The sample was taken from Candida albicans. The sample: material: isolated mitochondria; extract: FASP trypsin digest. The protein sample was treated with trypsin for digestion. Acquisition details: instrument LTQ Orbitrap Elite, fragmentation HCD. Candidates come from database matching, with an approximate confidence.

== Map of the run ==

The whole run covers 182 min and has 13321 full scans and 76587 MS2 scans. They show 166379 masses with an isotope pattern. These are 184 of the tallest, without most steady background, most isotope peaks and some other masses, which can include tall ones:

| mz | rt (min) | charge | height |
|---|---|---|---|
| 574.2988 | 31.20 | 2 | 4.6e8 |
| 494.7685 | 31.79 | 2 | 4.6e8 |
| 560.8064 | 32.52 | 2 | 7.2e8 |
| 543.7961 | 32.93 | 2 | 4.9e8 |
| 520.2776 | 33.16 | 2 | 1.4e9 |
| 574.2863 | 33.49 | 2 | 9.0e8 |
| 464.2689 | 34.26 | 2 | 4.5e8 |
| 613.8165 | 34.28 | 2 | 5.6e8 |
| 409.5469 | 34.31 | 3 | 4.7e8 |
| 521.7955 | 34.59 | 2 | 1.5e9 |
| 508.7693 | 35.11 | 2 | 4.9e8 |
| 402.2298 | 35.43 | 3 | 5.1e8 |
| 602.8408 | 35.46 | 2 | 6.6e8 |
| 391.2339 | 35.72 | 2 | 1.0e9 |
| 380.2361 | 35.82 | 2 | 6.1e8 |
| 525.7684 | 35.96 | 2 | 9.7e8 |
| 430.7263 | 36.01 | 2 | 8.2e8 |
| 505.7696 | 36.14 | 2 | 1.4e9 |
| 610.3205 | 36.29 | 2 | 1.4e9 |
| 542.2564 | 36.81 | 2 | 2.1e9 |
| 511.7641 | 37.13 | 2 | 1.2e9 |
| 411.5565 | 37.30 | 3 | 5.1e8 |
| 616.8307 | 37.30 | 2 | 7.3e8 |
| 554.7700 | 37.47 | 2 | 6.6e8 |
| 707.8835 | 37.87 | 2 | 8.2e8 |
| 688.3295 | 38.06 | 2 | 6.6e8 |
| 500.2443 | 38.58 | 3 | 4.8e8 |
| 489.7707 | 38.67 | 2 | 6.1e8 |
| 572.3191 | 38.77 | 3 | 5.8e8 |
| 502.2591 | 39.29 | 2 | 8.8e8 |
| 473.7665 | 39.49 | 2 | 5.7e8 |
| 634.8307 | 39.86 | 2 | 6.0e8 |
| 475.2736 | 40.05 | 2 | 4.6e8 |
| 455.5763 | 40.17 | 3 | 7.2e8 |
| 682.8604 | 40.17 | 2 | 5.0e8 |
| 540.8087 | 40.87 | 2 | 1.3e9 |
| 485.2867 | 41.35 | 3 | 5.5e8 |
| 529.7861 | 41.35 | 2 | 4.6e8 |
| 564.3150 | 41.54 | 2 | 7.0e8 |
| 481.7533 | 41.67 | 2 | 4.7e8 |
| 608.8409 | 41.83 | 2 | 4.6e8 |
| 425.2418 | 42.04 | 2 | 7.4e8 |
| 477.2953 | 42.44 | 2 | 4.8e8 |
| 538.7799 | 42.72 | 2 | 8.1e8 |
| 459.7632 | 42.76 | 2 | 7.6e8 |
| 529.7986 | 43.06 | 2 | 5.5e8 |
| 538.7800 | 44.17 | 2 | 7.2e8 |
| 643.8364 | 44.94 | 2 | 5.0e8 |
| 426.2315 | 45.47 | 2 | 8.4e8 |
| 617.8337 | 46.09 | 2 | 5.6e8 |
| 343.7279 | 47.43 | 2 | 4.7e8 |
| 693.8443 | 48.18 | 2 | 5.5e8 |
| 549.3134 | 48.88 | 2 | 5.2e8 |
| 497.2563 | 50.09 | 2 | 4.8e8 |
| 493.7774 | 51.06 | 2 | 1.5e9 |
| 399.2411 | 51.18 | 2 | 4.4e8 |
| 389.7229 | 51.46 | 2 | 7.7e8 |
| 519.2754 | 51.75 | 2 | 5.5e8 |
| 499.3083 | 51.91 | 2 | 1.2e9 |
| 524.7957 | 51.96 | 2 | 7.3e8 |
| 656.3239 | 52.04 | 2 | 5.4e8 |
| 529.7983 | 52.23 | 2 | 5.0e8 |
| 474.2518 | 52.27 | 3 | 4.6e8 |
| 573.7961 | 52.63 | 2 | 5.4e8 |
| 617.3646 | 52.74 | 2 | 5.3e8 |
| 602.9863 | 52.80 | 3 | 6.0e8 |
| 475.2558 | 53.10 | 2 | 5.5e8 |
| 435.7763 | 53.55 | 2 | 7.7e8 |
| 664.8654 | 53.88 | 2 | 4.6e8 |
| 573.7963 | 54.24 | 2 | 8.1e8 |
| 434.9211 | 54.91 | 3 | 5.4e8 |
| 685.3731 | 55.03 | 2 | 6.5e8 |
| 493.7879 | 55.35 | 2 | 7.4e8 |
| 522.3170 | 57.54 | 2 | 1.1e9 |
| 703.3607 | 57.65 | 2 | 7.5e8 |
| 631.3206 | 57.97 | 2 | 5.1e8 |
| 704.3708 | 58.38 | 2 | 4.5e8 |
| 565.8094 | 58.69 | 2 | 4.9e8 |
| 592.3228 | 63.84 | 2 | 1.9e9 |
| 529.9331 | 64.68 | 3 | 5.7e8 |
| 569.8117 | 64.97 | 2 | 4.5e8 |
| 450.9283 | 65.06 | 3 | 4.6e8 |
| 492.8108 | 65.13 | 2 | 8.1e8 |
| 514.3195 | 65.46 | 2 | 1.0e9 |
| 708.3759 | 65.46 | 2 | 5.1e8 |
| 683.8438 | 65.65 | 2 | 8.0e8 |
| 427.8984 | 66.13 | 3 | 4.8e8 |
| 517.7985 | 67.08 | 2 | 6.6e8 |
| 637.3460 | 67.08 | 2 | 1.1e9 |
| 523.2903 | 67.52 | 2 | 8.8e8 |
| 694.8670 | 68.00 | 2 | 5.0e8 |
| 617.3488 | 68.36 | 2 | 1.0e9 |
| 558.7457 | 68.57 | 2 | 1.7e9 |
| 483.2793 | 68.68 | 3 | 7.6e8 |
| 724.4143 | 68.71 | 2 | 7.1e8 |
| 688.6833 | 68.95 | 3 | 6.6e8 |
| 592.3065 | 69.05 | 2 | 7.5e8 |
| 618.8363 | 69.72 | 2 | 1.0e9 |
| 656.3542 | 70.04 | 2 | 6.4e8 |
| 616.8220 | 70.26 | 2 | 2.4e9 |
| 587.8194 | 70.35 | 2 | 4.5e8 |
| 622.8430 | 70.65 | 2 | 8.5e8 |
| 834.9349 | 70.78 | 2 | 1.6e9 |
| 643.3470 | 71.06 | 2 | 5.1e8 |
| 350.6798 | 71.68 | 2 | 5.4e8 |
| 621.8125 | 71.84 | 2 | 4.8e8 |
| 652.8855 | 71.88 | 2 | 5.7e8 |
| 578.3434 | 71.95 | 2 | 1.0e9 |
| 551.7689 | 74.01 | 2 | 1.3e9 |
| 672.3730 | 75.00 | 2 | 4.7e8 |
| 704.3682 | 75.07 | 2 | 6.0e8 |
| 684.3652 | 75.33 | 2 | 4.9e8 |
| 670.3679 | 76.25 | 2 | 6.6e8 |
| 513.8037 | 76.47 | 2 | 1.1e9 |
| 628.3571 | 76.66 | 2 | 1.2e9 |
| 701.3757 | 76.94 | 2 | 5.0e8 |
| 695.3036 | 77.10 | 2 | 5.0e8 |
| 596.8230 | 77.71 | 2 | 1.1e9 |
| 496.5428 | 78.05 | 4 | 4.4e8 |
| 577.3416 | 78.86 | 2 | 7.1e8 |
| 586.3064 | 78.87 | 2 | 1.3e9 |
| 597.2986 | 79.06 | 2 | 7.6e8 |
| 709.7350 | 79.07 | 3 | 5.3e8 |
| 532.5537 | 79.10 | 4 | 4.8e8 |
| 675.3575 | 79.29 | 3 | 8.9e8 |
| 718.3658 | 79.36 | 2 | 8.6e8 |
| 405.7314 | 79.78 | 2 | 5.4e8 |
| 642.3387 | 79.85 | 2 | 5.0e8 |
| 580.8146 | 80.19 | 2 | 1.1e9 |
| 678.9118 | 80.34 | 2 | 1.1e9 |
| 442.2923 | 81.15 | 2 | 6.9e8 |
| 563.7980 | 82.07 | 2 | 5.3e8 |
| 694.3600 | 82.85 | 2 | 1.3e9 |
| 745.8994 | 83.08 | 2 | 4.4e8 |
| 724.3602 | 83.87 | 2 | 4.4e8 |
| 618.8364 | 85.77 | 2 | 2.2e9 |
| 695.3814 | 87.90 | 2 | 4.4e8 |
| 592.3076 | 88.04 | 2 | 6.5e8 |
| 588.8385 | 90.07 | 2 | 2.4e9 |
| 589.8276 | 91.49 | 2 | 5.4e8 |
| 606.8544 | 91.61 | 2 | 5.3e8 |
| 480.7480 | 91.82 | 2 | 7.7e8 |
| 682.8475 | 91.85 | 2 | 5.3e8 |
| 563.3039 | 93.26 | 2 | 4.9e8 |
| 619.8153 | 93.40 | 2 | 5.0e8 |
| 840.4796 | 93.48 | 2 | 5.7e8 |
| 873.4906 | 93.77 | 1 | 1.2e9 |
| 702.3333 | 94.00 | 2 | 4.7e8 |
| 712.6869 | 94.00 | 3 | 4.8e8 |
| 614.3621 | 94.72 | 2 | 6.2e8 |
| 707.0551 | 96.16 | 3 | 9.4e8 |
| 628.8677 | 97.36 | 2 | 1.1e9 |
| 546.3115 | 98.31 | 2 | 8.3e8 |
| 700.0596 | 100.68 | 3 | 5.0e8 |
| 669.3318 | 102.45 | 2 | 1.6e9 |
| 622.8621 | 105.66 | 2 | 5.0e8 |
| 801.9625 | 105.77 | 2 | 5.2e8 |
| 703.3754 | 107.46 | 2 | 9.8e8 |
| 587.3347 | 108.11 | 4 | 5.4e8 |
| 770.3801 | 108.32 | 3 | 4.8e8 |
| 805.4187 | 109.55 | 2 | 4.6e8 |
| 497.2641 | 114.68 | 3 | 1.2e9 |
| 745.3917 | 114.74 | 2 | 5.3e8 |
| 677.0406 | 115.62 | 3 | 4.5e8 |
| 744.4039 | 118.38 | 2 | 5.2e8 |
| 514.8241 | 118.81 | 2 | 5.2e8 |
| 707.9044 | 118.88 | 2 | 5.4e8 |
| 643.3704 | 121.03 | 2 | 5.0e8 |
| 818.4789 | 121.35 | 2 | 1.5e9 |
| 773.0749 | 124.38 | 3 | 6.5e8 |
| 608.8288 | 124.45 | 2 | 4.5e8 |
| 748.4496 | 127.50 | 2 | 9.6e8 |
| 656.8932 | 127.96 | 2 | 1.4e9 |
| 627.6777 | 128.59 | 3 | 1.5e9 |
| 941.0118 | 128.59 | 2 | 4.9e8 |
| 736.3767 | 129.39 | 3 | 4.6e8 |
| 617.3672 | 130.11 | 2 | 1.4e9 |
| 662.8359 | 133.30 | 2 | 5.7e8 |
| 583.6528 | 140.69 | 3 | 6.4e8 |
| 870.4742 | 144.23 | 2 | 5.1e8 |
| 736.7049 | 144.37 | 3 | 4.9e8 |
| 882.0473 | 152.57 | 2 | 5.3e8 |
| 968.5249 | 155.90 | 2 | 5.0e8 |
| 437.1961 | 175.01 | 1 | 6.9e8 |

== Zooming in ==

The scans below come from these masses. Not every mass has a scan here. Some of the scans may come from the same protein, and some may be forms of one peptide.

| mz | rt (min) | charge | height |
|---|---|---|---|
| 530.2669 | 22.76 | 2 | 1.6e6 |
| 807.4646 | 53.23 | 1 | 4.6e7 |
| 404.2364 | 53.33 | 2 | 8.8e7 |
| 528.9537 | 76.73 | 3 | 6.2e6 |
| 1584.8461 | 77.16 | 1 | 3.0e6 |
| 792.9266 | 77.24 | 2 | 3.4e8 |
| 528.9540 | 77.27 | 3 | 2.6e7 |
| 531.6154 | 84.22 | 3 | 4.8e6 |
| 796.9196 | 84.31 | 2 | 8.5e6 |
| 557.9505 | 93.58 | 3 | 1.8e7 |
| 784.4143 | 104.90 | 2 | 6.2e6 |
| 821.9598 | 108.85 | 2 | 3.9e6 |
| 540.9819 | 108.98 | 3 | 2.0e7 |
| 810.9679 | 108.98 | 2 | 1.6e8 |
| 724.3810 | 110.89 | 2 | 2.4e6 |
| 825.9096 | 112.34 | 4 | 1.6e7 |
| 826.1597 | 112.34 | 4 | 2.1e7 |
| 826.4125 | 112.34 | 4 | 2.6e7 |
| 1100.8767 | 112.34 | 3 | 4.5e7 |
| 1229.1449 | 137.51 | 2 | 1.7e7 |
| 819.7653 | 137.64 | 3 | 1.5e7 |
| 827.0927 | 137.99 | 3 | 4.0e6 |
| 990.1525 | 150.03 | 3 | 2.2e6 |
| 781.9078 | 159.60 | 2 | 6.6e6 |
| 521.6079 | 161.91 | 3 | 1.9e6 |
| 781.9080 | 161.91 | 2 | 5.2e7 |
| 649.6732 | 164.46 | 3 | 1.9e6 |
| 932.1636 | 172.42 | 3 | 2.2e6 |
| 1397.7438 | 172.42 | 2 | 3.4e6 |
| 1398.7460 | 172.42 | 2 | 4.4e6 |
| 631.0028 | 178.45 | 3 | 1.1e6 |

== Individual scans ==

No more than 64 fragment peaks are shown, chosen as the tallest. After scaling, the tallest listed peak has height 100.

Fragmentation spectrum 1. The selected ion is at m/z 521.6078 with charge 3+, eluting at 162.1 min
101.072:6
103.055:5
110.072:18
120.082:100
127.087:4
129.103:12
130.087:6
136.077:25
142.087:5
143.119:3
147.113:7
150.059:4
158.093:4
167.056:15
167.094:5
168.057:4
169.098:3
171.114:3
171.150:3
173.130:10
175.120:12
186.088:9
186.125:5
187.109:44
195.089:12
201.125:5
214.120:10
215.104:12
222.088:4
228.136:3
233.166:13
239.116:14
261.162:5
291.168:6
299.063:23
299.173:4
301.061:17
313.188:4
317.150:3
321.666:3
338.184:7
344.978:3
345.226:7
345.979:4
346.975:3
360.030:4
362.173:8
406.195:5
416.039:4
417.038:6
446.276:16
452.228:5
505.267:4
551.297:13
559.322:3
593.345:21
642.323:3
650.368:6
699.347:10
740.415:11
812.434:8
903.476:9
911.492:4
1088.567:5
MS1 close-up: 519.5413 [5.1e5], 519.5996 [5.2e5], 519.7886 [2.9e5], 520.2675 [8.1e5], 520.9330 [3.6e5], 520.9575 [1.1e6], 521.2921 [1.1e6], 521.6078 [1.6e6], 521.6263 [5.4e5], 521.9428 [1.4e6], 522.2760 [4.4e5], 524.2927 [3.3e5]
Ions assigned: 120.082 [imm F] | 187.109 [a2] | 136.077 [imm Y] | 593.345 [y5] | 446.276 [y4] | 233.166 [int FL-CO] | 175.120 [y1] | 215.104 [b2] | 740.415 [y6] | 186.088 [int GQ] | 903.476 [y7] | 362.173 [b3] | 345.226 [y3] | 101.072 [imm Q] | 261.162 [int FL] | 1088.567 [y9] | 158.093 [y1-NH3] | 299.173 [int LGQ] | 171.114 [int LG] | 143.119 [int LG-CO] | 642.323 [b6-H2O]
Sequence: DVFLGQYFFTGLR 99%
Likely co-fragmented peptide: THVNVVVIGHVDSGK, 3+, precursor 520.96. Ions: 147.113 [y1] | 239.116 [b2] | 291.168 [y3] | 338.184 [b3] | 406.195 [y4] | 452.228 [b4] | 505.267 [y5] | 551.297 [b5] | 650.368 [b6] | 699.347 [y7] | 812.434 [y8]

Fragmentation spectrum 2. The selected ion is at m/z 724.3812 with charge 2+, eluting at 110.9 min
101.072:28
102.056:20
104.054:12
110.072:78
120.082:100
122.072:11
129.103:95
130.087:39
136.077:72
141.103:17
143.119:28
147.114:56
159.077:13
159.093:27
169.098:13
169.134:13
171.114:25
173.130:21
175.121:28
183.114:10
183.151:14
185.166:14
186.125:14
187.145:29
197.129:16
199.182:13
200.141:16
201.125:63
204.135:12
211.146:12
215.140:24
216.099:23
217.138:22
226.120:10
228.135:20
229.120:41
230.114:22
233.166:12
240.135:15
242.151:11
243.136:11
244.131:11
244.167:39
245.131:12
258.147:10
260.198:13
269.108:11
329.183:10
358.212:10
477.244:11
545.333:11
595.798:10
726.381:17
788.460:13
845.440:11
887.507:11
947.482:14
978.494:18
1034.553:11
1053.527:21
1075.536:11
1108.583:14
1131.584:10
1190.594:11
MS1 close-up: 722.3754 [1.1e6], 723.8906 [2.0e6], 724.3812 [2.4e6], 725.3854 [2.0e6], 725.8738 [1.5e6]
Ions assigned: 129.103 [y1-H2O] | 201.125 [a2] | 147.114 [y1] | 229.120 [b2] | 130.087 [y1-NH3] | 101.072 [imm Q] | 102.056 [imm E] | 978.494 [y9] | 104.054 [imm M] | 1131.584 [y11-NH3]
Sequence: VEAGLETQVAATMK 60%; or none of these 40%

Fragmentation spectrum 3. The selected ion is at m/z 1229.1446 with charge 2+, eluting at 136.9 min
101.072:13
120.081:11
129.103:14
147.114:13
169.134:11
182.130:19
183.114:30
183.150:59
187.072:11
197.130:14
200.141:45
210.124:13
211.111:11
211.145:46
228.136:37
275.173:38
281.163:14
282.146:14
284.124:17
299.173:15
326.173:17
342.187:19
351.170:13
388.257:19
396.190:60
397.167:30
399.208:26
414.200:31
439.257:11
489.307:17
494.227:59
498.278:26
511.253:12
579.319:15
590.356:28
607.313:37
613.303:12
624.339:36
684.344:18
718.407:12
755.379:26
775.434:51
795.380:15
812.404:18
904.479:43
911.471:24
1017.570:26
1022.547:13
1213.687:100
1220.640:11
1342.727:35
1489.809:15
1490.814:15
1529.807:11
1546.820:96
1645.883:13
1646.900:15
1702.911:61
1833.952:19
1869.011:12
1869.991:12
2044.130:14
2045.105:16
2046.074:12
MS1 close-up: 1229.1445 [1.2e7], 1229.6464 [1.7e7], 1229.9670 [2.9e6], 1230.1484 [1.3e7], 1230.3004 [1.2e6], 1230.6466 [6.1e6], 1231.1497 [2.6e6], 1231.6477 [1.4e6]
Ions assigned: 1213.687 [y12] | 1546.820 [y15] | 1702.911 [y17] | 396.190 [b4-H2O] | 494.227 [b5-NH3] | 183.150 [int PL-CO] | 775.434 [y8] | 211.145 [int PL] | 200.141 [a2] | 904.479 [y9] | 275.173 [y3] | 607.313 [b6-NH3] | 228.136 [b2] | 624.339 [b6] | 1342.727 [y13] | 414.200 [b4] | 590.356 [y6] | 755.379 [b7] | 1017.570 [y10] | 498.278 [int PLMGV] | 399.208 [int PLMG] | 911.471 [b9] | 388.257 [y4] | 1833.952 [y18] | 342.187 [int PLM] | 812.404 [b8] | 489.307 [y5] | 326.173 [int DPL] | 284.124 [int ADP] | 1646.900 [y16 iso1] | 299.173 [b3] | 795.380 [b8-NH3] | 1489.809 [y14] | 1490.814 [y14 iso1] | 282.146 [b3-NH3] | 281.163 [b3-H2O] | 129.103 [y1-H2O] | 197.130 [int PV] | 147.114 [y1] | 1645.883 [y16] | 101.072 [a1] | 210.124 [b2-H2O] | 1022.547 [y20 2+] | 718.407 [y7] | 511.253 [b5] | 439.257 [int EPVI] | 1220.640 [prec-NH3 2+] | 187.072 [int AD] | 120.081 [imm F] | 211.111 [b2-NH3] | 169.134 [int PV-CO] | 1529.807 [y15-NH3]
Sequence: QVADPLMGVGFEPVIEGQTTIGAK 99%

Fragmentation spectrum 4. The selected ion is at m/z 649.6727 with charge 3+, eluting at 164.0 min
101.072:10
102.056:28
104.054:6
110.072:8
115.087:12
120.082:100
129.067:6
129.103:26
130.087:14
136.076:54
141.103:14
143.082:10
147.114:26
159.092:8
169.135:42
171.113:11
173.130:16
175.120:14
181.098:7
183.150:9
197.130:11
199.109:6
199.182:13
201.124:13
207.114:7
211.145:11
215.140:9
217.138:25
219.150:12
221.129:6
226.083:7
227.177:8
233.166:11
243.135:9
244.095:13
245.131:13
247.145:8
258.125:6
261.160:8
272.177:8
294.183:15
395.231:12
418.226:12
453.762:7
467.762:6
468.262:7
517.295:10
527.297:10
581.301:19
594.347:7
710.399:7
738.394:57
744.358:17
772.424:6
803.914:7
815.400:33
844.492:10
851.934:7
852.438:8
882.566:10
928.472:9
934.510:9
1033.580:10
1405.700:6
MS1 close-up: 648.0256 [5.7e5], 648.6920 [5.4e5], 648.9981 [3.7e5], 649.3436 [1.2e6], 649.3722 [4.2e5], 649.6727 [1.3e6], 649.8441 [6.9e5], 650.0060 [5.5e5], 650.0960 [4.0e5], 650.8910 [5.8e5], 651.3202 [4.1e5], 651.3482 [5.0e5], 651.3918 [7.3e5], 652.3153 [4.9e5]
Ions assigned: 120.082 [imm F] | 129.103 [y1-H2O] | 147.114 [y1] | 217.138 [a2] | 294.183 [y2] | 130.087 [y1-NH3] | 245.131 [b2] | 101.072 [imm Q] | 852.438 [y15 2+ iso1] | 851.934 [y15 2+] | 104.054 [imm M] | 1405.700 [y12]
Sequence: IMPTVSILFSGEIDQFK with a sodium ion in place of a proton (+21.982 Da) (unlocalised) 40%; or none of these 60%

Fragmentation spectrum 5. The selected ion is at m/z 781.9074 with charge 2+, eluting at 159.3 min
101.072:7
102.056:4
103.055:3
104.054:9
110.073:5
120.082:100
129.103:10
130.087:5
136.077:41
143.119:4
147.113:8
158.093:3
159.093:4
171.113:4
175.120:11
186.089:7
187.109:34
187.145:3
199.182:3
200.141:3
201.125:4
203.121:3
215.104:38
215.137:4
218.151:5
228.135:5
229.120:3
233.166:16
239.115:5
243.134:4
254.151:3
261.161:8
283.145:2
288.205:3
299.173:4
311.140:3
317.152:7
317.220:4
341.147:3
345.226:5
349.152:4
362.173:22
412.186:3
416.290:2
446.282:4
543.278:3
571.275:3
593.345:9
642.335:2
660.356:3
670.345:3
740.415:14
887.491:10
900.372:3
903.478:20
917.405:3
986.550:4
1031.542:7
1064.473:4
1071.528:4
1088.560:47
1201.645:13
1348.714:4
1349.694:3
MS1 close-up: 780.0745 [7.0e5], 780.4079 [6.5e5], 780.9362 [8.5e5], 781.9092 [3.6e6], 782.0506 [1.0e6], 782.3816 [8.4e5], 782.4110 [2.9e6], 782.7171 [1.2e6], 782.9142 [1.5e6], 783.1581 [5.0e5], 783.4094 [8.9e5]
The same neutral mass as scan 1, in a different charge state, but 3 min earlier. The peaks in common include that scan's b2, b3, y1, y3, y5, y6, y7 and y9.
Ions assigned: 120.082 [imm F] | 1088.560 [y9] | 136.077 [imm Y] | 215.104 [b2] | 187.109 [a2] | 362.173 [b3] | 903.478 [y7] | 233.166 [int FL-CO] | 740.415 [y6] | 1201.645 [y10] | 175.120 [y1] | 593.345 [y5] | 261.161 [int FL] | 1031.542 [y8] | 101.072 [imm Q] | 186.089 [int GQ] | 345.226 [y3] | 1348.714 [y11] | 143.119 [int LG-CO] | 299.173 [int LGQ] | 171.113 [int LG] | 1071.528 [y9-NH3] | 349.152 [int GQY] | 311.140 [int YF] | 158.093 [y1-NH3] | 288.205 [y2] | 283.145 [int YF-CO] | 642.335 [b6-H2O]
Sequence: DVFLGQYFFTGLR 99%

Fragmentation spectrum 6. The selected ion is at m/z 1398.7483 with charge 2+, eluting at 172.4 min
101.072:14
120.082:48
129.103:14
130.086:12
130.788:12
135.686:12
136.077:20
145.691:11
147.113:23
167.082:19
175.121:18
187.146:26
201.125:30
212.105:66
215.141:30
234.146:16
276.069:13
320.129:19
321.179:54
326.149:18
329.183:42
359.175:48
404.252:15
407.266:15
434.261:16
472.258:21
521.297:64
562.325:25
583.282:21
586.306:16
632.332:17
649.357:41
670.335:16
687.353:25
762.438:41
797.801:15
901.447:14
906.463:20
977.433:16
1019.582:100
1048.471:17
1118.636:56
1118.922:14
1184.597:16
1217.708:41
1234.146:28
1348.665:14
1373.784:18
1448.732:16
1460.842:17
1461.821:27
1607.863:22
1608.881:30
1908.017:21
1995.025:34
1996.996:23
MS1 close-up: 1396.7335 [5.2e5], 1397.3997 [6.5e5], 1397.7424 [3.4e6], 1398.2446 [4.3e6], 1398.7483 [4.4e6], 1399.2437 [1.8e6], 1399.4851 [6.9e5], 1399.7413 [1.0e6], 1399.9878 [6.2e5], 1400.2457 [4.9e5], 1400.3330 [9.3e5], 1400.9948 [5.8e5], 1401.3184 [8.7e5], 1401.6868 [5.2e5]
Ions assigned: 1019.582 [y10] | 212.105 [int NP] | 521.297 [y5] | 1118.636 [y11] | 321.179 [y3] | 120.082 [imm F] | 359.175 [int PNF] | 329.183 [b3] | 1217.708 [y12] | 649.357 [y6] | 762.438 [y7] | 1995.025 [y20] | 201.125 [int LS] | 215.141 [b2] | 187.146 [a2] | 687.353 [b6] | 147.113 [y1] | 472.258 [int PNFL] | 1908.017 [y19] | 1373.784 [y14] | 326.149 [int NPN] | 632.332 [y6-NH3] | 1460.842 [y15] | 234.146 [y2] | 434.261 [y4] | 129.103 [y1-H2O] | 101.072 [imm Q] | 130.086 [y1-NH3]
Sequence: TLNPNFLSGNEFSGVVVGSILQSLSSK isolated at M+2 98%

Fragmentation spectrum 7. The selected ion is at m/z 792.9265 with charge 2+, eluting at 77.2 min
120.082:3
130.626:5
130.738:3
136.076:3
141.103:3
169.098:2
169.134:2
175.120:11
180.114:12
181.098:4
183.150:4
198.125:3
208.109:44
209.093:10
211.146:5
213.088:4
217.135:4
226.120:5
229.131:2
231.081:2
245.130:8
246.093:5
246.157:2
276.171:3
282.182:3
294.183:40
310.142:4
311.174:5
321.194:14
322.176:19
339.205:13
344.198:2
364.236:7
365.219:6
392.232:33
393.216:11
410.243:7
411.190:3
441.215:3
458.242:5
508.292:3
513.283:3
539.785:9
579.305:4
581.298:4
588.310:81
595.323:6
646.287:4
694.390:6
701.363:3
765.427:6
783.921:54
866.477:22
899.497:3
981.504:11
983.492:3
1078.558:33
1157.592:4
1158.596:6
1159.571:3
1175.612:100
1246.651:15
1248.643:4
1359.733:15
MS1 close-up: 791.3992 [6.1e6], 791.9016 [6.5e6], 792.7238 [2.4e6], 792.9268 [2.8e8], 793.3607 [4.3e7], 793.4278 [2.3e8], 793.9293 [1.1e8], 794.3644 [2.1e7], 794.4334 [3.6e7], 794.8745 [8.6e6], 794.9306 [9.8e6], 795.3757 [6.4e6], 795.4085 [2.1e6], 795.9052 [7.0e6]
Ions assigned: 1175.612 [y11] | 588.310 [y11 2+] | 783.921 [prec-H2O 2+] | 208.109 [b2-H2O] | 1078.558 [y10] | 392.232 [b4-H2O] | 866.477 [y8] | 322.176 [b3-NH3] | 1246.651 [y12] | 1359.733 [y13] | 321.194 [b3-H2O] | 339.205 [b3] | 393.216 [b4-NH3] | 981.504 [y9] | 175.120 [y1] | 209.093 [b2-NH3] | 539.785 [y10 2+] | 410.243 [b4] | 595.323 [y5] | 694.390 [y6] | 765.427 [y7] | 1158.596 [y11-NH3] | 226.120 [b2] | 211.146 [int PL] | 581.298 [int PPDTAV] | 310.142 [int PPD] | 1157.592 [y11-H2O] | 579.305 [y11-H2O 2+] | 213.088 [int PD] | 183.150 [int PL-CO] | 282.182 [int PLA] | 141.103 [int AP-CO] | 411.190 [int PPDT] | 701.363 [b7-H2O] | 508.292 [y4] | 198.125 [a2] | 136.076 [imm Y] | 169.098 [int AP] | 229.131 [y2-NH3] | 246.157 [y2]
Sequence: QPLAPPDTAVSYVAR 99%

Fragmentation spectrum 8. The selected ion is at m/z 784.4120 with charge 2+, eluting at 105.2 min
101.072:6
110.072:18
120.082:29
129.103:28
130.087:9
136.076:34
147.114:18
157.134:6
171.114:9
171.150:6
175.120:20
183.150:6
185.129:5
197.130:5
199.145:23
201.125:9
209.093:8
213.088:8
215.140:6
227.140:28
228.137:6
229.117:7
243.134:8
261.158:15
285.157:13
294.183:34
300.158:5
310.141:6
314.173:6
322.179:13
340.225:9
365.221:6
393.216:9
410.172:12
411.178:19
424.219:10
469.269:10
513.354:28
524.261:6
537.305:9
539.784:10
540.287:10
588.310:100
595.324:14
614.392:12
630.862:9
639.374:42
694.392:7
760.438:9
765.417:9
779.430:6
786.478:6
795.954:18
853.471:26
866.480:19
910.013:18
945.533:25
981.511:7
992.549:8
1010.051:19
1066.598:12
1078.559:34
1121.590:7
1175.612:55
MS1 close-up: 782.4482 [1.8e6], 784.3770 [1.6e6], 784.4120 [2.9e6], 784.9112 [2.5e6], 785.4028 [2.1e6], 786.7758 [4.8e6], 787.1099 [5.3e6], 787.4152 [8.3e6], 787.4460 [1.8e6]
Compared with scan 7, this peptide measures about 17.03 Da lighter. Shared peaks include scan 7's y5, y6, y8, y9, y10, y10 2+, y11 and y11 2+. Moved by the same mass: that scan's b2 to 209.093, b3 to 322.179, b4 to 393.216.
Ions assigned: 588.310 [y11 2+] | 1175.612 [y11] | 1078.559 [y10] | 294.183 [a3] | 136.076 [imm Y] | 175.120 [y1] | 866.480 [y8] | 595.324 [y5] | 322.179 [b3] | 540.287 [y10 2+ iso1] | 539.784 [y10 2+] | 393.216 [b4] | 209.093 [b2] | 981.511 [y9] | 694.392 [y6] | 365.221 [a4] | 310.141 [int PPD] | 101.072 [imm Q]
Sequence: (pyro)-QPLAPPDTAVSYVAR 99%
Likely co-fragmented peptide: LGNYENVEILYNK, 2+, precursor 784.91. Ions: 147.114 [y1] | 171.114 [b2] | 261.158 [y2] | 285.157 [b3] | 424.219 [y3] | 537.305 [y4] | 779.430 [y6] | 992.549 [y8] | 1121.590 [y9]

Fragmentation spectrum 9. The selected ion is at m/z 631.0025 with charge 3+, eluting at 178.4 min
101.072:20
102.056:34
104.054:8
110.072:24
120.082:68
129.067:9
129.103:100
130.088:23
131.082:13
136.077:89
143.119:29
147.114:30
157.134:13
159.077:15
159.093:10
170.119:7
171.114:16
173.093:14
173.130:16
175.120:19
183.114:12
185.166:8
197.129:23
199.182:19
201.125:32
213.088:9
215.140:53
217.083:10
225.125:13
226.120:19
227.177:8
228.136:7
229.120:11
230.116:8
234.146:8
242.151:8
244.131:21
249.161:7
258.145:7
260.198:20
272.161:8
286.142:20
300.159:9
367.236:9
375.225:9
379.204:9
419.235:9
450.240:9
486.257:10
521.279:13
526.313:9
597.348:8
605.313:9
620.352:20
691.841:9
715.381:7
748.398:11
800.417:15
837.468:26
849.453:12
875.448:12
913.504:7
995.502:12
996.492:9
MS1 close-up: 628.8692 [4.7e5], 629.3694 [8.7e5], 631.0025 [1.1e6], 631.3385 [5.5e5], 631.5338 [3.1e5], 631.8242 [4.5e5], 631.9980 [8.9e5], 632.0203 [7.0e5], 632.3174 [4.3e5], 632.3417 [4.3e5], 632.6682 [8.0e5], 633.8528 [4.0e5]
Ions assigned: 129.103 [y1-H2O] | 102.056 [imm E] | 201.125 [b2] | 147.114 [y1] | 130.088 [y1-NH3] | 244.131 [int AAT] | 101.072 [imm Q] | 620.352 [y6] | 226.120 [int AAT-H2O] | 173.130 [a2] | 800.417 [b8] | 521.279 [y5] | 183.114 [b2-H2O] | 849.453 [y8] | 748.398 [y7] | 379.204 [y3] | 450.240 [y4] | 300.159 [int VEA] | 272.161 [b5 2+] | 242.151 [int AGL] | 104.054 [imm M] | 715.381 [y14-H2O 2+] | 913.504 [b9]
Sequence: VTDKVEAGLETQVAATMK 99%

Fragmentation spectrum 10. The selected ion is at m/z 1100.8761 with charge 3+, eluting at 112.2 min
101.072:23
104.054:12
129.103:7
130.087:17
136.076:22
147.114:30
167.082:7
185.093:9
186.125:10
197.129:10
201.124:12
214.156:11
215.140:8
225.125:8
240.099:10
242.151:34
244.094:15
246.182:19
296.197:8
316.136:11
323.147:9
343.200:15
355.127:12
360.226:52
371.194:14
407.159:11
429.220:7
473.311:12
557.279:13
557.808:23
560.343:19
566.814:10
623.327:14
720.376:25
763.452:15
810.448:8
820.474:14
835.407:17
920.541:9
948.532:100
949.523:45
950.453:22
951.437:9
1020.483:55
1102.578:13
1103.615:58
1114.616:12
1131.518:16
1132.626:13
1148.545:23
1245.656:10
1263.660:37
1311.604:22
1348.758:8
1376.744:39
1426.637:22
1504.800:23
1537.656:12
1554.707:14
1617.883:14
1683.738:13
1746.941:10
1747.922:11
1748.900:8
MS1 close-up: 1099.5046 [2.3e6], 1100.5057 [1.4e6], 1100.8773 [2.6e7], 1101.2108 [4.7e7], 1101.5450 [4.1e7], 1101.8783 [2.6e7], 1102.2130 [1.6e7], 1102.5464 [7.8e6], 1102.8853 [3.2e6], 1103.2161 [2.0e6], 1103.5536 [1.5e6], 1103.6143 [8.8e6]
Ions assigned: 948.532 [b9] | 1020.483 [y9] | 360.226 [y3] | 1376.744 [b13] | 1263.660 [b12] | 242.151 [int LQ] | 147.114 [y1] | 720.376 [y6] | 1148.545 [y10] | 1504.800 [b14] | 557.808 [b11-H2O 2+] | 101.072 [imm Q] | 1426.637 [y12] | 136.076 [imm Y] | 1311.604 [y11] | 246.182 [y2] | 560.343 [y5] | 130.087 [y1-NH3] | 835.407 [y7] | 1131.518 [y10-NH3] | 343.200 [y3-NH3] | 763.452 [b7] | 244.094 [int QD] | 1554.707 [y13] | 623.327 [b12-H2O 2+] | 1617.883 [b15] | 371.194 [int QLE] | 820.474 [b8] | 1683.738 [y14] | 1132.626 [b11] | 557.279 [int PSMIQ] | 1537.656 [y13-NH3] | 1114.616 [b11-H2O] | 473.311 [y4] | 104.054 [imm M] | 201.124 [b2] | 214.156 [int LQ-CO] | 316.136 [int PSM] | 407.159 [int QDY] | 1245.656 [b12-H2O] | 566.814 [b11 2+] | 1746.941 [b16] | 197.129 [int TL-H2O] | 920.541 [a9] | 323.147 [int HGQ] | 185.093 [int PS] | 215.140 [int TL] | 296.197 [b3-H2O] | 1348.758 [a13] | 429.220 [int PSMI] | 129.103 [y1-H2O] | 167.082 [int PS-H2O]
Sequence: VTLQLAHGQPSMIQLEQDYQANDC(cam)SINVK 99%

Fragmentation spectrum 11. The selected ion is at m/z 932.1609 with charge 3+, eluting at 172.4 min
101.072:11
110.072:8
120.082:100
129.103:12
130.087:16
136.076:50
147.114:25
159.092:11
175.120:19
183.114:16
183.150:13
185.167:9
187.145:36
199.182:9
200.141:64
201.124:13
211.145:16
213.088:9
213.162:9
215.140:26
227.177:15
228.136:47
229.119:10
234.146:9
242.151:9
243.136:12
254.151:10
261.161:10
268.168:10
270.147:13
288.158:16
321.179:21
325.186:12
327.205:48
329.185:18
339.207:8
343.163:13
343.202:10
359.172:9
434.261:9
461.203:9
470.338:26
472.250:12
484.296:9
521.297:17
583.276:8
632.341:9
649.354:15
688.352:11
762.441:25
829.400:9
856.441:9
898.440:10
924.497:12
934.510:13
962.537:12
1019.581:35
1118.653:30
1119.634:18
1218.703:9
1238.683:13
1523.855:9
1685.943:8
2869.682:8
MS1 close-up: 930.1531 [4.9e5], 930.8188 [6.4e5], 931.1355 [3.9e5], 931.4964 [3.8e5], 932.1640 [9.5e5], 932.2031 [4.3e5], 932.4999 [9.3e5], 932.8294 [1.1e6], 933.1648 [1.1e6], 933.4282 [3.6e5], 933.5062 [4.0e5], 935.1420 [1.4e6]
Ions assigned: 120.082 [imm F] | 187.145 [a2] | 1019.581 [y10] | 1118.653 [y11] | 215.140 [b2] | 147.114 [y1] | 762.441 [y7] | 321.179 [y3] | 329.185 [b3] | 521.297 [y5] | 130.087 [y1-NH3] | 288.158 [int SLS] | 649.354 [y6] | 270.147 [int SLS-H2O] | 129.103 [y1-H2O] | 325.186 [int LNP] | 101.072 [imm Q] | 343.202 [int SGVV] | 234.146 [y2] | 434.261 [y4] | 359.172 [int PNF]
Sequence: TLNPNFLSGNEFSGVVVGSILQSLSSK 90%

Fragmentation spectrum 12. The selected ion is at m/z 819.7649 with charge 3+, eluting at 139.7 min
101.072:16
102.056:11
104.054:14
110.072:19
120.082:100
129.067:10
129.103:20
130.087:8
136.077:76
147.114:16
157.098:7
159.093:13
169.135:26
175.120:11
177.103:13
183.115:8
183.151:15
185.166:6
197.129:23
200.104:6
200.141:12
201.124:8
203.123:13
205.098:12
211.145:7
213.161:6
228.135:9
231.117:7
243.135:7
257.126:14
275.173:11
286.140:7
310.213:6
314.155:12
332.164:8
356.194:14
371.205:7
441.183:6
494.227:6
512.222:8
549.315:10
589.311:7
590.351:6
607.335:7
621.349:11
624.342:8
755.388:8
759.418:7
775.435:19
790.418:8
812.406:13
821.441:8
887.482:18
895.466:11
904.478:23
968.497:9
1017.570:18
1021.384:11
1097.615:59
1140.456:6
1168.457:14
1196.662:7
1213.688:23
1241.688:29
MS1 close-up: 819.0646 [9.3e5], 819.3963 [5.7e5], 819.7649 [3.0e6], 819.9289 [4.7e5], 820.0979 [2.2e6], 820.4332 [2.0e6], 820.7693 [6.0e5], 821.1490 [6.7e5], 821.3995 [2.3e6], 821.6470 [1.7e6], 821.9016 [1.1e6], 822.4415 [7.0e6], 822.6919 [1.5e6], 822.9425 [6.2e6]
The same neutral mass as scan 3, at another charge, but 3 min later. Recurring here: that scan's b8, y1, y3, y6, y8, y9, y10 and y12.
Ions assigned: 120.082 [imm F] | 1213.688 [y12] | 904.478 [y9] | 129.103 [y1-H2O] | 775.435 [y8] | 1017.570 [y10] | 147.114 [y1] | 101.072 [a1] | 104.054 [imm M] | 812.406 [b8] | 200.141 [a2] | 275.173 [y3] | 102.056 [imm E] | 228.135 [b2] | 968.497 [b10] | 624.342 [b6] | 130.087 [y1-NH3] | 755.388 [b7] | 201.124 [y2-NH3] | 607.335 [y12 2+] | 286.140 [int VAD] | 1196.662 [y12-NH3] | 494.227 [b5-NH3] | 310.213 [int PVI] | 590.351 [y6]
Sequence: QVADPLMGVGFEPVIEGQTTIGAK 99%

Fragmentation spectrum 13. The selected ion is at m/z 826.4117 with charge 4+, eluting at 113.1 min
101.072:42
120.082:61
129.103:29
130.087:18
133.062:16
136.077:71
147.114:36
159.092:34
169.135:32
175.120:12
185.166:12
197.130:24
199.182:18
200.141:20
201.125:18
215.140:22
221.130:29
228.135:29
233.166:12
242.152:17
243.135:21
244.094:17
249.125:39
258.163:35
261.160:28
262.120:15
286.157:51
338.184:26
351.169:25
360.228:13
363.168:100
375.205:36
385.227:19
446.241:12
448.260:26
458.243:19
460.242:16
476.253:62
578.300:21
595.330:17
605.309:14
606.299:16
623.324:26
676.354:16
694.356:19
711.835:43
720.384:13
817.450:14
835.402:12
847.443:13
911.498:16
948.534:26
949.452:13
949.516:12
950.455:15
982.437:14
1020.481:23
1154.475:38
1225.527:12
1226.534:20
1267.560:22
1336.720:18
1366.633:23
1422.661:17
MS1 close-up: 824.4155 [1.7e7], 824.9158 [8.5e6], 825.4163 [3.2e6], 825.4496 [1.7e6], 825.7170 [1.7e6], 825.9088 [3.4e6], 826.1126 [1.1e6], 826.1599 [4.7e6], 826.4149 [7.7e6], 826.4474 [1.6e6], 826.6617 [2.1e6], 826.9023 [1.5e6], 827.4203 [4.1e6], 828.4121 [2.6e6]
Ions assigned: 136.077 [imm Y] | 101.072 [imm Q] | 147.114 [y1] | 129.103 [y1-H2O] | 948.534 [b9] | 623.324 [b12-H2O 2+] | 1020.481 [y9] | 130.087 [y1-NH3] | 201.125 [b2] | 950.455 [y8 iso1] | 949.452 [y8] | 720.384 [y6] | 360.228 [y3] | 835.402 [y7]
Sequence: VTLQLAHGQPSMIQLEQDYQANDC(cam)SINVK isolated at M+2 85%; or none of these 15%

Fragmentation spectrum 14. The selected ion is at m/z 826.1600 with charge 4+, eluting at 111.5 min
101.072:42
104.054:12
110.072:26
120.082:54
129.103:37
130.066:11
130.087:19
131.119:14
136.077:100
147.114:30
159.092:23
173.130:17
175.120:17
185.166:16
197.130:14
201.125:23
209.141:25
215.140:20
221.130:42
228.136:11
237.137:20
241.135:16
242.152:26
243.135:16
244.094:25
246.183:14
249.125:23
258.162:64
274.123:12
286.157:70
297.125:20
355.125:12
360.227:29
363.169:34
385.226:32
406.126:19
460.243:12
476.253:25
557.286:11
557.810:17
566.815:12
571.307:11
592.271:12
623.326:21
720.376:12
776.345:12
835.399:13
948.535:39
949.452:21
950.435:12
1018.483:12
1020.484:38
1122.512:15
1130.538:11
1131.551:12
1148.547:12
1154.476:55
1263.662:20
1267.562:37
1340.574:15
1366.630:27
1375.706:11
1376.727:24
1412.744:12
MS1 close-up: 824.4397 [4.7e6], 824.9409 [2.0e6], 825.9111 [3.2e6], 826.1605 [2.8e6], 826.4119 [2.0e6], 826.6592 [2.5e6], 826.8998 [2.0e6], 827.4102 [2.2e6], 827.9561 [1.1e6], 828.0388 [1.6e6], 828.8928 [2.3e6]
Ions assigned: 136.077 [imm Y] | 101.072 [imm Q] | 948.535 [b9] | 1020.484 [y9] | 129.103 [y1-H2O] | 363.169 [int YQA] | 147.114 [y1] | 360.227 [y3] | 110.072 [imm H] | 201.125 [b2] | 949.452 [y8] | 623.326 [b12-H2O 2+] | 1263.662 [b12] | 130.087 [y1-NH3] | 173.130 [a2] | 557.810 [b11-H2O 2+] | 246.183 [y2] | 835.399 [y7] | 720.376 [y6] | 566.815 [b11 2+] | 1148.547 [y10] | 104.054 [imm M] | 1130.538 [y10-H2O]
Sequence: VTLQLAHGQPSMIQLEQDYQANDC(cam)SINVK isolated at M+1 90%

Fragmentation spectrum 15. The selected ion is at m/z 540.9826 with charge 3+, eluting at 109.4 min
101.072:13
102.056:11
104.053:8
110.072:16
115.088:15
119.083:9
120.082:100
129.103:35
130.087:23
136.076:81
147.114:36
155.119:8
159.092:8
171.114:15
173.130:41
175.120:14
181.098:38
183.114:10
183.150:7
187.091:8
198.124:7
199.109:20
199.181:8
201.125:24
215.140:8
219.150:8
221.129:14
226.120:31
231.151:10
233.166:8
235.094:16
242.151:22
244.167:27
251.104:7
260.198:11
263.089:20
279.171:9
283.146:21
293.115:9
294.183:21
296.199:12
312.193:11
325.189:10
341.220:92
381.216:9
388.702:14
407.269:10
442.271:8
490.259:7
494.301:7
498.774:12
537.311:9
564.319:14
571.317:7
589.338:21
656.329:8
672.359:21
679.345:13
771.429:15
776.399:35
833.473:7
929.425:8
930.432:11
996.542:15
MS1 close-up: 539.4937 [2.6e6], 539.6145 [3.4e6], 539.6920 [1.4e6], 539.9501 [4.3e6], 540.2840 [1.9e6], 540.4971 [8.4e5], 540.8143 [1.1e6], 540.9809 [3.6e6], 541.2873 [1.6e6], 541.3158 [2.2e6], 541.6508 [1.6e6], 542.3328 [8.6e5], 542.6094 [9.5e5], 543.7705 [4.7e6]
Ions assigned: 341.220 [y3] | 173.130 [a2] | 147.114 [y1] | 129.103 [y1-H2O] | 244.167 [y2] | 201.125 [b2] | 130.087 [y1-NH3] | 294.183 [int IPT-H2O] | 672.359 [y6] | 771.429 [y7] | 996.542 [y9] | 171.114 [y3 2+] | 101.072 [imm Q] | 498.774 [y9 2+] | 296.199 [b3-H2O] | 102.056 [imm E] | 312.193 [int IPT] | 325.189 [int PQV] | 183.114 [b2-H2O] | 656.329 [int PQVTTE] | 490.259 [y9-NH3 2+] | 571.317 [y5] | 494.301 [b5-H2O]
Sequence: LSIPTLPQVTTEPPK 99%
Likely co-fragmented peptide: KLEAFVDDYEFLK, 3+, precursor 539.62. Ions: 260.198 [y2] | 407.269 [y3] | 442.271 [b4] | 589.338 [b5] | 929.425 [y7]

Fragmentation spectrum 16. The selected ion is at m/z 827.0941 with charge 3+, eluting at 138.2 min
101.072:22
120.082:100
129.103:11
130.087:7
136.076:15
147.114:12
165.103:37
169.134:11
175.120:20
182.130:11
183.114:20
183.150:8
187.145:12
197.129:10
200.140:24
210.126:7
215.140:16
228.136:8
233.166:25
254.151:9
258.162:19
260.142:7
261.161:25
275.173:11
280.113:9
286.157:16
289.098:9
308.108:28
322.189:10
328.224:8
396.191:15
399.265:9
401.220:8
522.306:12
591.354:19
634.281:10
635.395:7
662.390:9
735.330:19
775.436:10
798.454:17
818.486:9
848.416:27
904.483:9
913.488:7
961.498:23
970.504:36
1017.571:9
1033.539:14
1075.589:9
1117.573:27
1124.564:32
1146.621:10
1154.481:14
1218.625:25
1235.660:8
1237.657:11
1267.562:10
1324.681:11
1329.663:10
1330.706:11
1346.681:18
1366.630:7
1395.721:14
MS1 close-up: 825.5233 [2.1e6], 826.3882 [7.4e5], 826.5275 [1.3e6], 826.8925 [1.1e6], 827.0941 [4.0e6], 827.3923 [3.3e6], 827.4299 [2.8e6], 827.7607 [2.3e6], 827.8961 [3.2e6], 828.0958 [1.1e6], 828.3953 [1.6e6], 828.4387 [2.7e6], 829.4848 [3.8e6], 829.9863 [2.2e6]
Ions assigned: 120.082 [imm F] | 1117.573 [y22-H2O 2+] | 200.140 [a2] | 101.072 [a1] | 396.191 [b4-H2O] | 1033.539 [y20 2+] | 147.114 [y1] | 129.103 [y1-H2O] | 275.173 [y3] | 775.436 [y8] | 1017.571 [y10] | 904.483 [y9] | 228.136 [b2] | 130.087 [y1-NH3] | 210.126 [b2-H2O]
Sequence: QVADPLMGVGFEPVIEGQTTIGAK and a sodium ion in place of a proton (+21.982 Da), position not fixed by the fragments 40%; or none of these 60%

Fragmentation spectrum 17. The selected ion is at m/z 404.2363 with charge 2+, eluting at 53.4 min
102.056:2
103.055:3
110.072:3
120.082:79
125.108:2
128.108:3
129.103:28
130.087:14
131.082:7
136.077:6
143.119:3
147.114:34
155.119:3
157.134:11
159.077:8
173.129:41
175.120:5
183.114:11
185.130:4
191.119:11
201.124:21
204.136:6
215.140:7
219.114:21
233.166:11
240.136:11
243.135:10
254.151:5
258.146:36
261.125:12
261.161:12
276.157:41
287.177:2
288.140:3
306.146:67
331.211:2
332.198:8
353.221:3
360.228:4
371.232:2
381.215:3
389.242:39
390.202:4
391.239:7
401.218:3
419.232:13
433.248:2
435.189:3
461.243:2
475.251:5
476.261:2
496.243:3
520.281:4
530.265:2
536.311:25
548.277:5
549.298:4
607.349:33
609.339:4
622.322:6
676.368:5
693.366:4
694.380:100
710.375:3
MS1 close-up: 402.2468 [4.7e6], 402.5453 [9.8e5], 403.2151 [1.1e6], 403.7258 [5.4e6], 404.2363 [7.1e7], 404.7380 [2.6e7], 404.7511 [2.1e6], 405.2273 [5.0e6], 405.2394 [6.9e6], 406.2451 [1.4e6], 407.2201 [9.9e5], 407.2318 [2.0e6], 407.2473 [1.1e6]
Ions assigned: 694.380 [y6] | 120.082 [imm F] | 306.146 [int SAF] | 276.157 [y2] | 173.129 [a2] | 389.242 [y3] | 258.146 [y2-H2O] | 147.114 [y1] | 607.349 [y5] | 129.103 [y1-H2O] | 536.311 [y4] | 219.114 [int AF] | 201.124 [b2] | 130.087 [y1-NH3] | 419.232 [b4] | 261.161 [int FL] | 233.166 [int FL-CO] | 183.114 [b2-H2O] | 191.119 [int AF-CO] | 243.135 [int LE] | 332.198 [int AFL] | 159.077 [int SA] | 131.082 [int SA-CO] | 215.140 [int LE-CO] | 391.239 [a4] | 254.151 [b3-H2O] | 676.368 [y6-H2O] | 390.202 [int FLE] | 401.218 [b4-H2O] | 102.056 [imm E] | 461.243 [int AFLE] | 371.232 [y3-H2O]
Sequence: ISAFLEK 99%

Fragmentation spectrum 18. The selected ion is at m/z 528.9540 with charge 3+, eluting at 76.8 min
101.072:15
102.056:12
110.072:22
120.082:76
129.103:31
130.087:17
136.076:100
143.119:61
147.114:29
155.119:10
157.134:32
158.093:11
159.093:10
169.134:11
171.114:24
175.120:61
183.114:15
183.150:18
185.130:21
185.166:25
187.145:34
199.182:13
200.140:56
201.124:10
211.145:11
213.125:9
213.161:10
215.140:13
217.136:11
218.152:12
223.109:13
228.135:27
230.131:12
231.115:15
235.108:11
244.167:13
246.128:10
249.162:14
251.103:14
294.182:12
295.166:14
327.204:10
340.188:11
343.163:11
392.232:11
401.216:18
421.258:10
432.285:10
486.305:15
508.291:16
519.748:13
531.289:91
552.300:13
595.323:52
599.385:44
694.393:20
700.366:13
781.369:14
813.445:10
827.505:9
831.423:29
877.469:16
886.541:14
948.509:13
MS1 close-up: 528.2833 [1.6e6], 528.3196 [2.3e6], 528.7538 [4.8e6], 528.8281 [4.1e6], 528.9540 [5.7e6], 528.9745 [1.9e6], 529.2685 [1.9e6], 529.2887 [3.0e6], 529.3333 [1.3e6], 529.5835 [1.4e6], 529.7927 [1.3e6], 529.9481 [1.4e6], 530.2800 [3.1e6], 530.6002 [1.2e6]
Same neutral mass as scan 7, at another charge and at about the same time. The peaks in common include scan 7's y1, y4, y5 and y6.
Ions assigned: 136.076 [imm Y] | 175.120 [y1] | 595.323 [y5] | 694.393 [y6] | 508.291 [y4] | 101.072 [a1] | 392.232 [b4-H2O] | 158.093 [y1-NH3]
Sequence: QPLAPPDTAVSYVAR 90%

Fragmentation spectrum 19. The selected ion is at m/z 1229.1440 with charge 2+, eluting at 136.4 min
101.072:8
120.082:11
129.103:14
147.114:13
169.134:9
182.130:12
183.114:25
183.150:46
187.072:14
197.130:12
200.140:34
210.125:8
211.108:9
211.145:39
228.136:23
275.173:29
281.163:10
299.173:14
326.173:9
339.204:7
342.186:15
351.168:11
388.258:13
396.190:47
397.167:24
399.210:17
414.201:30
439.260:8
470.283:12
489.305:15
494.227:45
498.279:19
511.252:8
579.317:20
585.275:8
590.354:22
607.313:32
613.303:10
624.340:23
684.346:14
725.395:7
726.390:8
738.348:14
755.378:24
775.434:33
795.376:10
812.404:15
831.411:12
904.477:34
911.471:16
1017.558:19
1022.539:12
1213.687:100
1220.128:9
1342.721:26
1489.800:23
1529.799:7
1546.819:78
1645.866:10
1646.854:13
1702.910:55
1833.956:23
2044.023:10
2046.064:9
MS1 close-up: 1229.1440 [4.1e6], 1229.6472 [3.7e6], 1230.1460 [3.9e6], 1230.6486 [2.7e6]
The same neutral mass as scan 12, at another charge, but 3 min earlier. Shared peaks include scan 12's b8, y1, y3, y6, y8, y9, y10 and y12.
Ions assigned: 1213.687 [y12] | 1546.819 [y15] | 1702.910 [y17] | 396.190 [b4-H2O] | 183.150 [int PL-CO] | 494.227 [b5-NH3] | 211.145 [int PL] | 200.140 [a2] | 904.477 [y9] | 775.434 [y8] | 607.313 [b6-NH3] | 414.201 [b4] | 275.173 [y3] | 1342.721 [y13] | 755.378 [b7] | 1489.800 [y14] | 624.340 [b6] | 1833.956 [y18] | 228.136 [b2] | 590.354 [y6] | 1017.558 [y10] | 498.279 [int PLMGV] | 399.210 [int PLMG] | 911.471 [b9] | 342.186 [int PLM] | 489.305 [y5] | 812.404 [b8] | 187.072 [int AD] | 738.348 [b7-NH3] | 129.103 [y1-H2O] | 299.173 [b3] | 388.258 [y4] | 147.114 [y1] | 1022.539 [y20 2+] | 197.130 [int PV] | 120.082 [imm F] | 795.376 [b8-NH3] | 281.163 [b3-H2O] | 326.173 [int DPL] | 169.134 [int PV-CO] | 211.108 [b2-NH3] | 101.072 [a1] | 210.125 [b2-H2O] | 439.260 [int EPVI] | 511.252 [b5] | 1529.799 [y15-NH3]
Sequence: QVADPLMGVGFEPVIEGQTTIGAK 99%

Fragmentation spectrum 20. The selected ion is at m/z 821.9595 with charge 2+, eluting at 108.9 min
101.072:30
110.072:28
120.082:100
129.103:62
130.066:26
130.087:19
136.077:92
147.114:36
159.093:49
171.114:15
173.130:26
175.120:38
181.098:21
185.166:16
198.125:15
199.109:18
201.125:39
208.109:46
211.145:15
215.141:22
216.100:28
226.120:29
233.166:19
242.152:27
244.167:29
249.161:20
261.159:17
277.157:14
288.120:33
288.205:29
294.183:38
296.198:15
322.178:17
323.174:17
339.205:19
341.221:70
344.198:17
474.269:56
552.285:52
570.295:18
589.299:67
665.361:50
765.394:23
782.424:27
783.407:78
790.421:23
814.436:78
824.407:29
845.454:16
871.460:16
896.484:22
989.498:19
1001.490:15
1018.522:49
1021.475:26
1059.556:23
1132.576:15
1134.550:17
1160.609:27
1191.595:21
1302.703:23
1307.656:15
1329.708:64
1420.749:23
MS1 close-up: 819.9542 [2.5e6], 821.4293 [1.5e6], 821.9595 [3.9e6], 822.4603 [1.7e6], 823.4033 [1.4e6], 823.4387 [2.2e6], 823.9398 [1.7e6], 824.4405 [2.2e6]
Ions assigned: 341.221 [y3] | 1329.708 [y12] | 129.103 [y1-H2O] | 665.361 [y12 2+] | 1018.522 [y9] | 201.125 [b2] | 147.114 [y1] | 101.072 [imm Q] | 244.167 [y2] | 173.130 [a2] | 1302.703 [b12] | 130.087 [y1-NH3] | 339.205 [int LPQ] | 296.198 [b3-H2O] | 1001.490 [y9-NH3]
Sequence: LSIPTLPQVTTEPPK, carrying a sodium ion in place of a proton (+21.982 Da) at an undetermined site 40%; or none of these 60%

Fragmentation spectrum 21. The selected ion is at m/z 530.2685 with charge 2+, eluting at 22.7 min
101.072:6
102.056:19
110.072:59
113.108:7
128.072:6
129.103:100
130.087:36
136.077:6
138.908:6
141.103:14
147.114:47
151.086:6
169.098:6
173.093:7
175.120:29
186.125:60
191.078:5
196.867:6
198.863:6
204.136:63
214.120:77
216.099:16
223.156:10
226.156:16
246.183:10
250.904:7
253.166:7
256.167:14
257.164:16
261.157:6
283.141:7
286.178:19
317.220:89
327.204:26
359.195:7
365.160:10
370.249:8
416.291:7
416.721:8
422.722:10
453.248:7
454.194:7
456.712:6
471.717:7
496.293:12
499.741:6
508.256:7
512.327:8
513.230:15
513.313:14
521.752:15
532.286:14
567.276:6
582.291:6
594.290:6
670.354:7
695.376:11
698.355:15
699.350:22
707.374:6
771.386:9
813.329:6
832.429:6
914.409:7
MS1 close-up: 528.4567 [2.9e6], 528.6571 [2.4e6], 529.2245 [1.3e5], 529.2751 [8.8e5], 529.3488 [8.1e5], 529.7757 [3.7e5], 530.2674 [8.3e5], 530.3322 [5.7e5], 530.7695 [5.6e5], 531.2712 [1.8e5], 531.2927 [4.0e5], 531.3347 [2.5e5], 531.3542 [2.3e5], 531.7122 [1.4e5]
Ions assigned: none made
Sequence: none found

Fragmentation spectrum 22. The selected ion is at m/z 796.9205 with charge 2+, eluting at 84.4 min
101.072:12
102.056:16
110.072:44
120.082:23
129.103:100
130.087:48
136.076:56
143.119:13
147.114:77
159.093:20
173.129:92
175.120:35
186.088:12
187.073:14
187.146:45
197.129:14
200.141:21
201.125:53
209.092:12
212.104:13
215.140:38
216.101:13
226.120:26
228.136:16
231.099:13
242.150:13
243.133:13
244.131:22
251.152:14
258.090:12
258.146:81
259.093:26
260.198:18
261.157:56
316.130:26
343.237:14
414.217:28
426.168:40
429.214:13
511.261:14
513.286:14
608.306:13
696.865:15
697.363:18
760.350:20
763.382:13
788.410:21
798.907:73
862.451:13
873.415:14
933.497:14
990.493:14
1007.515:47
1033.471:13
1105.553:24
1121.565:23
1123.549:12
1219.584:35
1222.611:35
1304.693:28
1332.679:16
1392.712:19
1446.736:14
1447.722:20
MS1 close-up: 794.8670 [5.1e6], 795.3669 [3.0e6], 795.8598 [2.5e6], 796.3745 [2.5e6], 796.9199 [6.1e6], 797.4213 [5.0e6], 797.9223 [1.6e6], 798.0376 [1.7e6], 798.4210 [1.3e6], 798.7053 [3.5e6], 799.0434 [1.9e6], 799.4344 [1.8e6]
Ions assigned: 129.103 [y1-H2O] | 173.129 [a2] | 258.146 [b3] | 147.114 [y1] | 261.157 [y2] | 201.125 [b2] | 130.087 [y1-NH3] | 1007.515 [y9] | 1222.611 [y11] | 1219.584 [b12] | 1304.693 [a13] | 1105.553 [b11] | 1121.565 [y10] | 244.131 [y2-NH3] | 788.410 [prec-NH3 2+] | 1392.712 [y13] | 697.363 [y13 2+ iso1] | 1332.679 [b13] | 696.865 [y13 2+] | 990.493 [y9-NH3] | 1446.736 [b14]
Sequence: SLGLTNPGTIENLNK with a sodium ion in place of a proton (+21.982 Da) (unlocalised) 90%

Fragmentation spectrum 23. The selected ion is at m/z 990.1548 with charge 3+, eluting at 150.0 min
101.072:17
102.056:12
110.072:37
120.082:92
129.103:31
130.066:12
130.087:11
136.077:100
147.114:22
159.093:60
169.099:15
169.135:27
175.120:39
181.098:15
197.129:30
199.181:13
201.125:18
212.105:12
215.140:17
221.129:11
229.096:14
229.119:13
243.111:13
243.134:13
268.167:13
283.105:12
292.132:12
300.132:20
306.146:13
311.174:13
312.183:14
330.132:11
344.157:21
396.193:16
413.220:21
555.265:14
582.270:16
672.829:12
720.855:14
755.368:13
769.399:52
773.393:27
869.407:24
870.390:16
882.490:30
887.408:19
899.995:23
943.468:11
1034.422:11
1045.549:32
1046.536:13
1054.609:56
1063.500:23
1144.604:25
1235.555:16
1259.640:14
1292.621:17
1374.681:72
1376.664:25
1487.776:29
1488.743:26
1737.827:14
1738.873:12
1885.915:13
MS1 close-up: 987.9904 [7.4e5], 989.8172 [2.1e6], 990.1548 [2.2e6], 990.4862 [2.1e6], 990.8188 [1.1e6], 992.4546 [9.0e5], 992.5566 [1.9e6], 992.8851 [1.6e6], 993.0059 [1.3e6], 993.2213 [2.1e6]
Ions assigned: 136.077 [imm Y] | 120.082 [imm F] | 1374.681 [y11] | 159.093 [imm W] | 769.399 [y6] | 175.120 [y1] | 110.072 [imm H] | 1045.549 [y8] | 197.129 [int PV] | 882.490 [y7] | 1487.776 [y12] | 169.135 [int PV-CO] | 1144.604 [y9] | 869.407 [b8-H2O] | 413.220 [b4] | 300.132 [b3] | 887.408 [b8] | 201.125 [int IN(deam)-CO] | 101.072 [a1] | 215.140 [int IT] | 396.193 [b4-NH3] | 870.390 [b8-NH3] | 582.270 [b5-NH3] | 1259.640 [y10] | 312.183 [y2] | 1737.827 [y14] | 555.265 [y4] | 243.111 [b2] | 229.119 [int IN(deam)] | 311.174 [int NPV] | 283.105 [b3-NH3] | 102.056 [imm E] | 212.105 [y3-H2O 2+] | 330.132 [int N(deam)DV]
Sequence: QNGLWSSNPVFSYIN(deam)DVYITINEHR isolated at M+1 90%

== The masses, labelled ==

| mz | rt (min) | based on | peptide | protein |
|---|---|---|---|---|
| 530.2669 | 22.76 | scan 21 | no label | - |
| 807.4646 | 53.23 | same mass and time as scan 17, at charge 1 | ISAFLEK | TOM40 |
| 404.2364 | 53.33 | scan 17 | ISAFLEK | TOM40 |
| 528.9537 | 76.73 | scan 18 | QPLAPPDTAVSYVAR | TOM40 |
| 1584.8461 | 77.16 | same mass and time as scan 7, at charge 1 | QPLAPPDTAVSYVAR | TOM40 |
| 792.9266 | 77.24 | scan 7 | QPLAPPDTAVSYVAR | TOM40 |
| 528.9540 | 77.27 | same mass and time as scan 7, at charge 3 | QPLAPPDTAVSYVAR | TOM40 |
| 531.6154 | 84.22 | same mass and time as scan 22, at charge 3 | SLGLTNPGTIENLNK, carrying a sodium ion in place of a proton (+21.982 Da) at an undetermined site | TOM40 |
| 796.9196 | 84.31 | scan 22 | SLGLTNPGTIENLNK with a sodium ion in place of a proton (+21.982 Da); the site is not settled | TOM40 |
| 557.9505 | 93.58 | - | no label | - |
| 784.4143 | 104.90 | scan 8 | (pyro)-QPLAPPDTAVSYVAR | TOM40 |
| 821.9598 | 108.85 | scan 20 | LSIPTLPQVTTEPPK with a sodium ion in place of a proton (+21.982 Da) (unlocalised) (only a guess) | TOM40, if the peptide is right |
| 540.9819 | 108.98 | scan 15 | LSIPTLPQVTTEPPK | TOM40 |
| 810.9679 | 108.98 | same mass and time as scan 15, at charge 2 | LSIPTLPQVTTEPPK | TOM40 |
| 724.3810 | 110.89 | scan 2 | VEAGLETQVAATMK (uncertain) | TOM40, if the peptide is right |
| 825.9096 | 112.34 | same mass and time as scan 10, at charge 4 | VTLQLAHGQPSMIQLEQDYQANDC(cam)SINVK | TOM40 |
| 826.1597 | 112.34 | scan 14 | VTLQLAHGQPSMIQLEQDYQANDC(cam)SINVK isolated at M+1 | TOM40 |
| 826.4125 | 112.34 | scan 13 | VTLQLAHGQPSMIQLEQDYQANDC(cam)SINVK isolated at M+2 | TOM40 |
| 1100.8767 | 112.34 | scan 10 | VTLQLAHGQPSMIQLEQDYQANDC(cam)SINVK | TOM40 |
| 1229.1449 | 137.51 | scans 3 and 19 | QVADPLMGVGFEPVIEGQTTIGAK | TOM40 |
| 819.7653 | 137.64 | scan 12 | QVADPLMGVGFEPVIEGQTTIGAK | TOM40 |
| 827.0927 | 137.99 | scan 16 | QVADPLMGVGFEPVIEGQTTIGAK and a sodium ion in place of a proton (+21.982 Da), position not fixed by the fragments (only a guess) | TOM40, if the peptide is right |
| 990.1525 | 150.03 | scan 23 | QNGLWSSNPVFSYIN(deam)DVYITINEHR isolated at M+1 | TOM40 |
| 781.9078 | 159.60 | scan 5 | DVFLGQYFFTGLR | TOM40 |
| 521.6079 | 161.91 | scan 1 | DVFLGQYFFTGLR | TOM40 |
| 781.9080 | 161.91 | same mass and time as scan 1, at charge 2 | DVFLGQYFFTGLR | TOM40 |
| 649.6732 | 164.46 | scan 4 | IMPTVSILFSGEIDQFK + a sodium ion in place of a proton (+21.982 Da) (site open) (only a guess) | TOM40, if the peptide is right |
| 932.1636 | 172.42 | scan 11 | TLNPNFLSGNEFSGVVVGSILQSLSSK | TOM40 |
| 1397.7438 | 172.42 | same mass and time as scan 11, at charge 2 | TLNPNFLSGNEFSGVVVGSILQSLSSK | TOM40 |
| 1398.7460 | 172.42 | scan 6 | TLNPNFLSGNEFSGVVVGSILQSLSSK isolated at M+2 | TOM40 |
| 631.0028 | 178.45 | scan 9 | VTDKVEAGLETQVAATMK | TOM40 |

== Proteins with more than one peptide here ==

- Scans 1, 3, 5, 6, 7, 8, 9, 10, 11, 12, 13, 14, 15, 17, 18, 19, 22 and 23: 10 peptides of Translocase of outer membrane 40 kDa subunit (TOM40, Q5AH14). These scans cover residues 17-56, 58-72, 77-89, 157-212, 224-238, 264-305 and 323-329 of its 390 residues. Scans 2, 4, 16 and 20 may belong here too.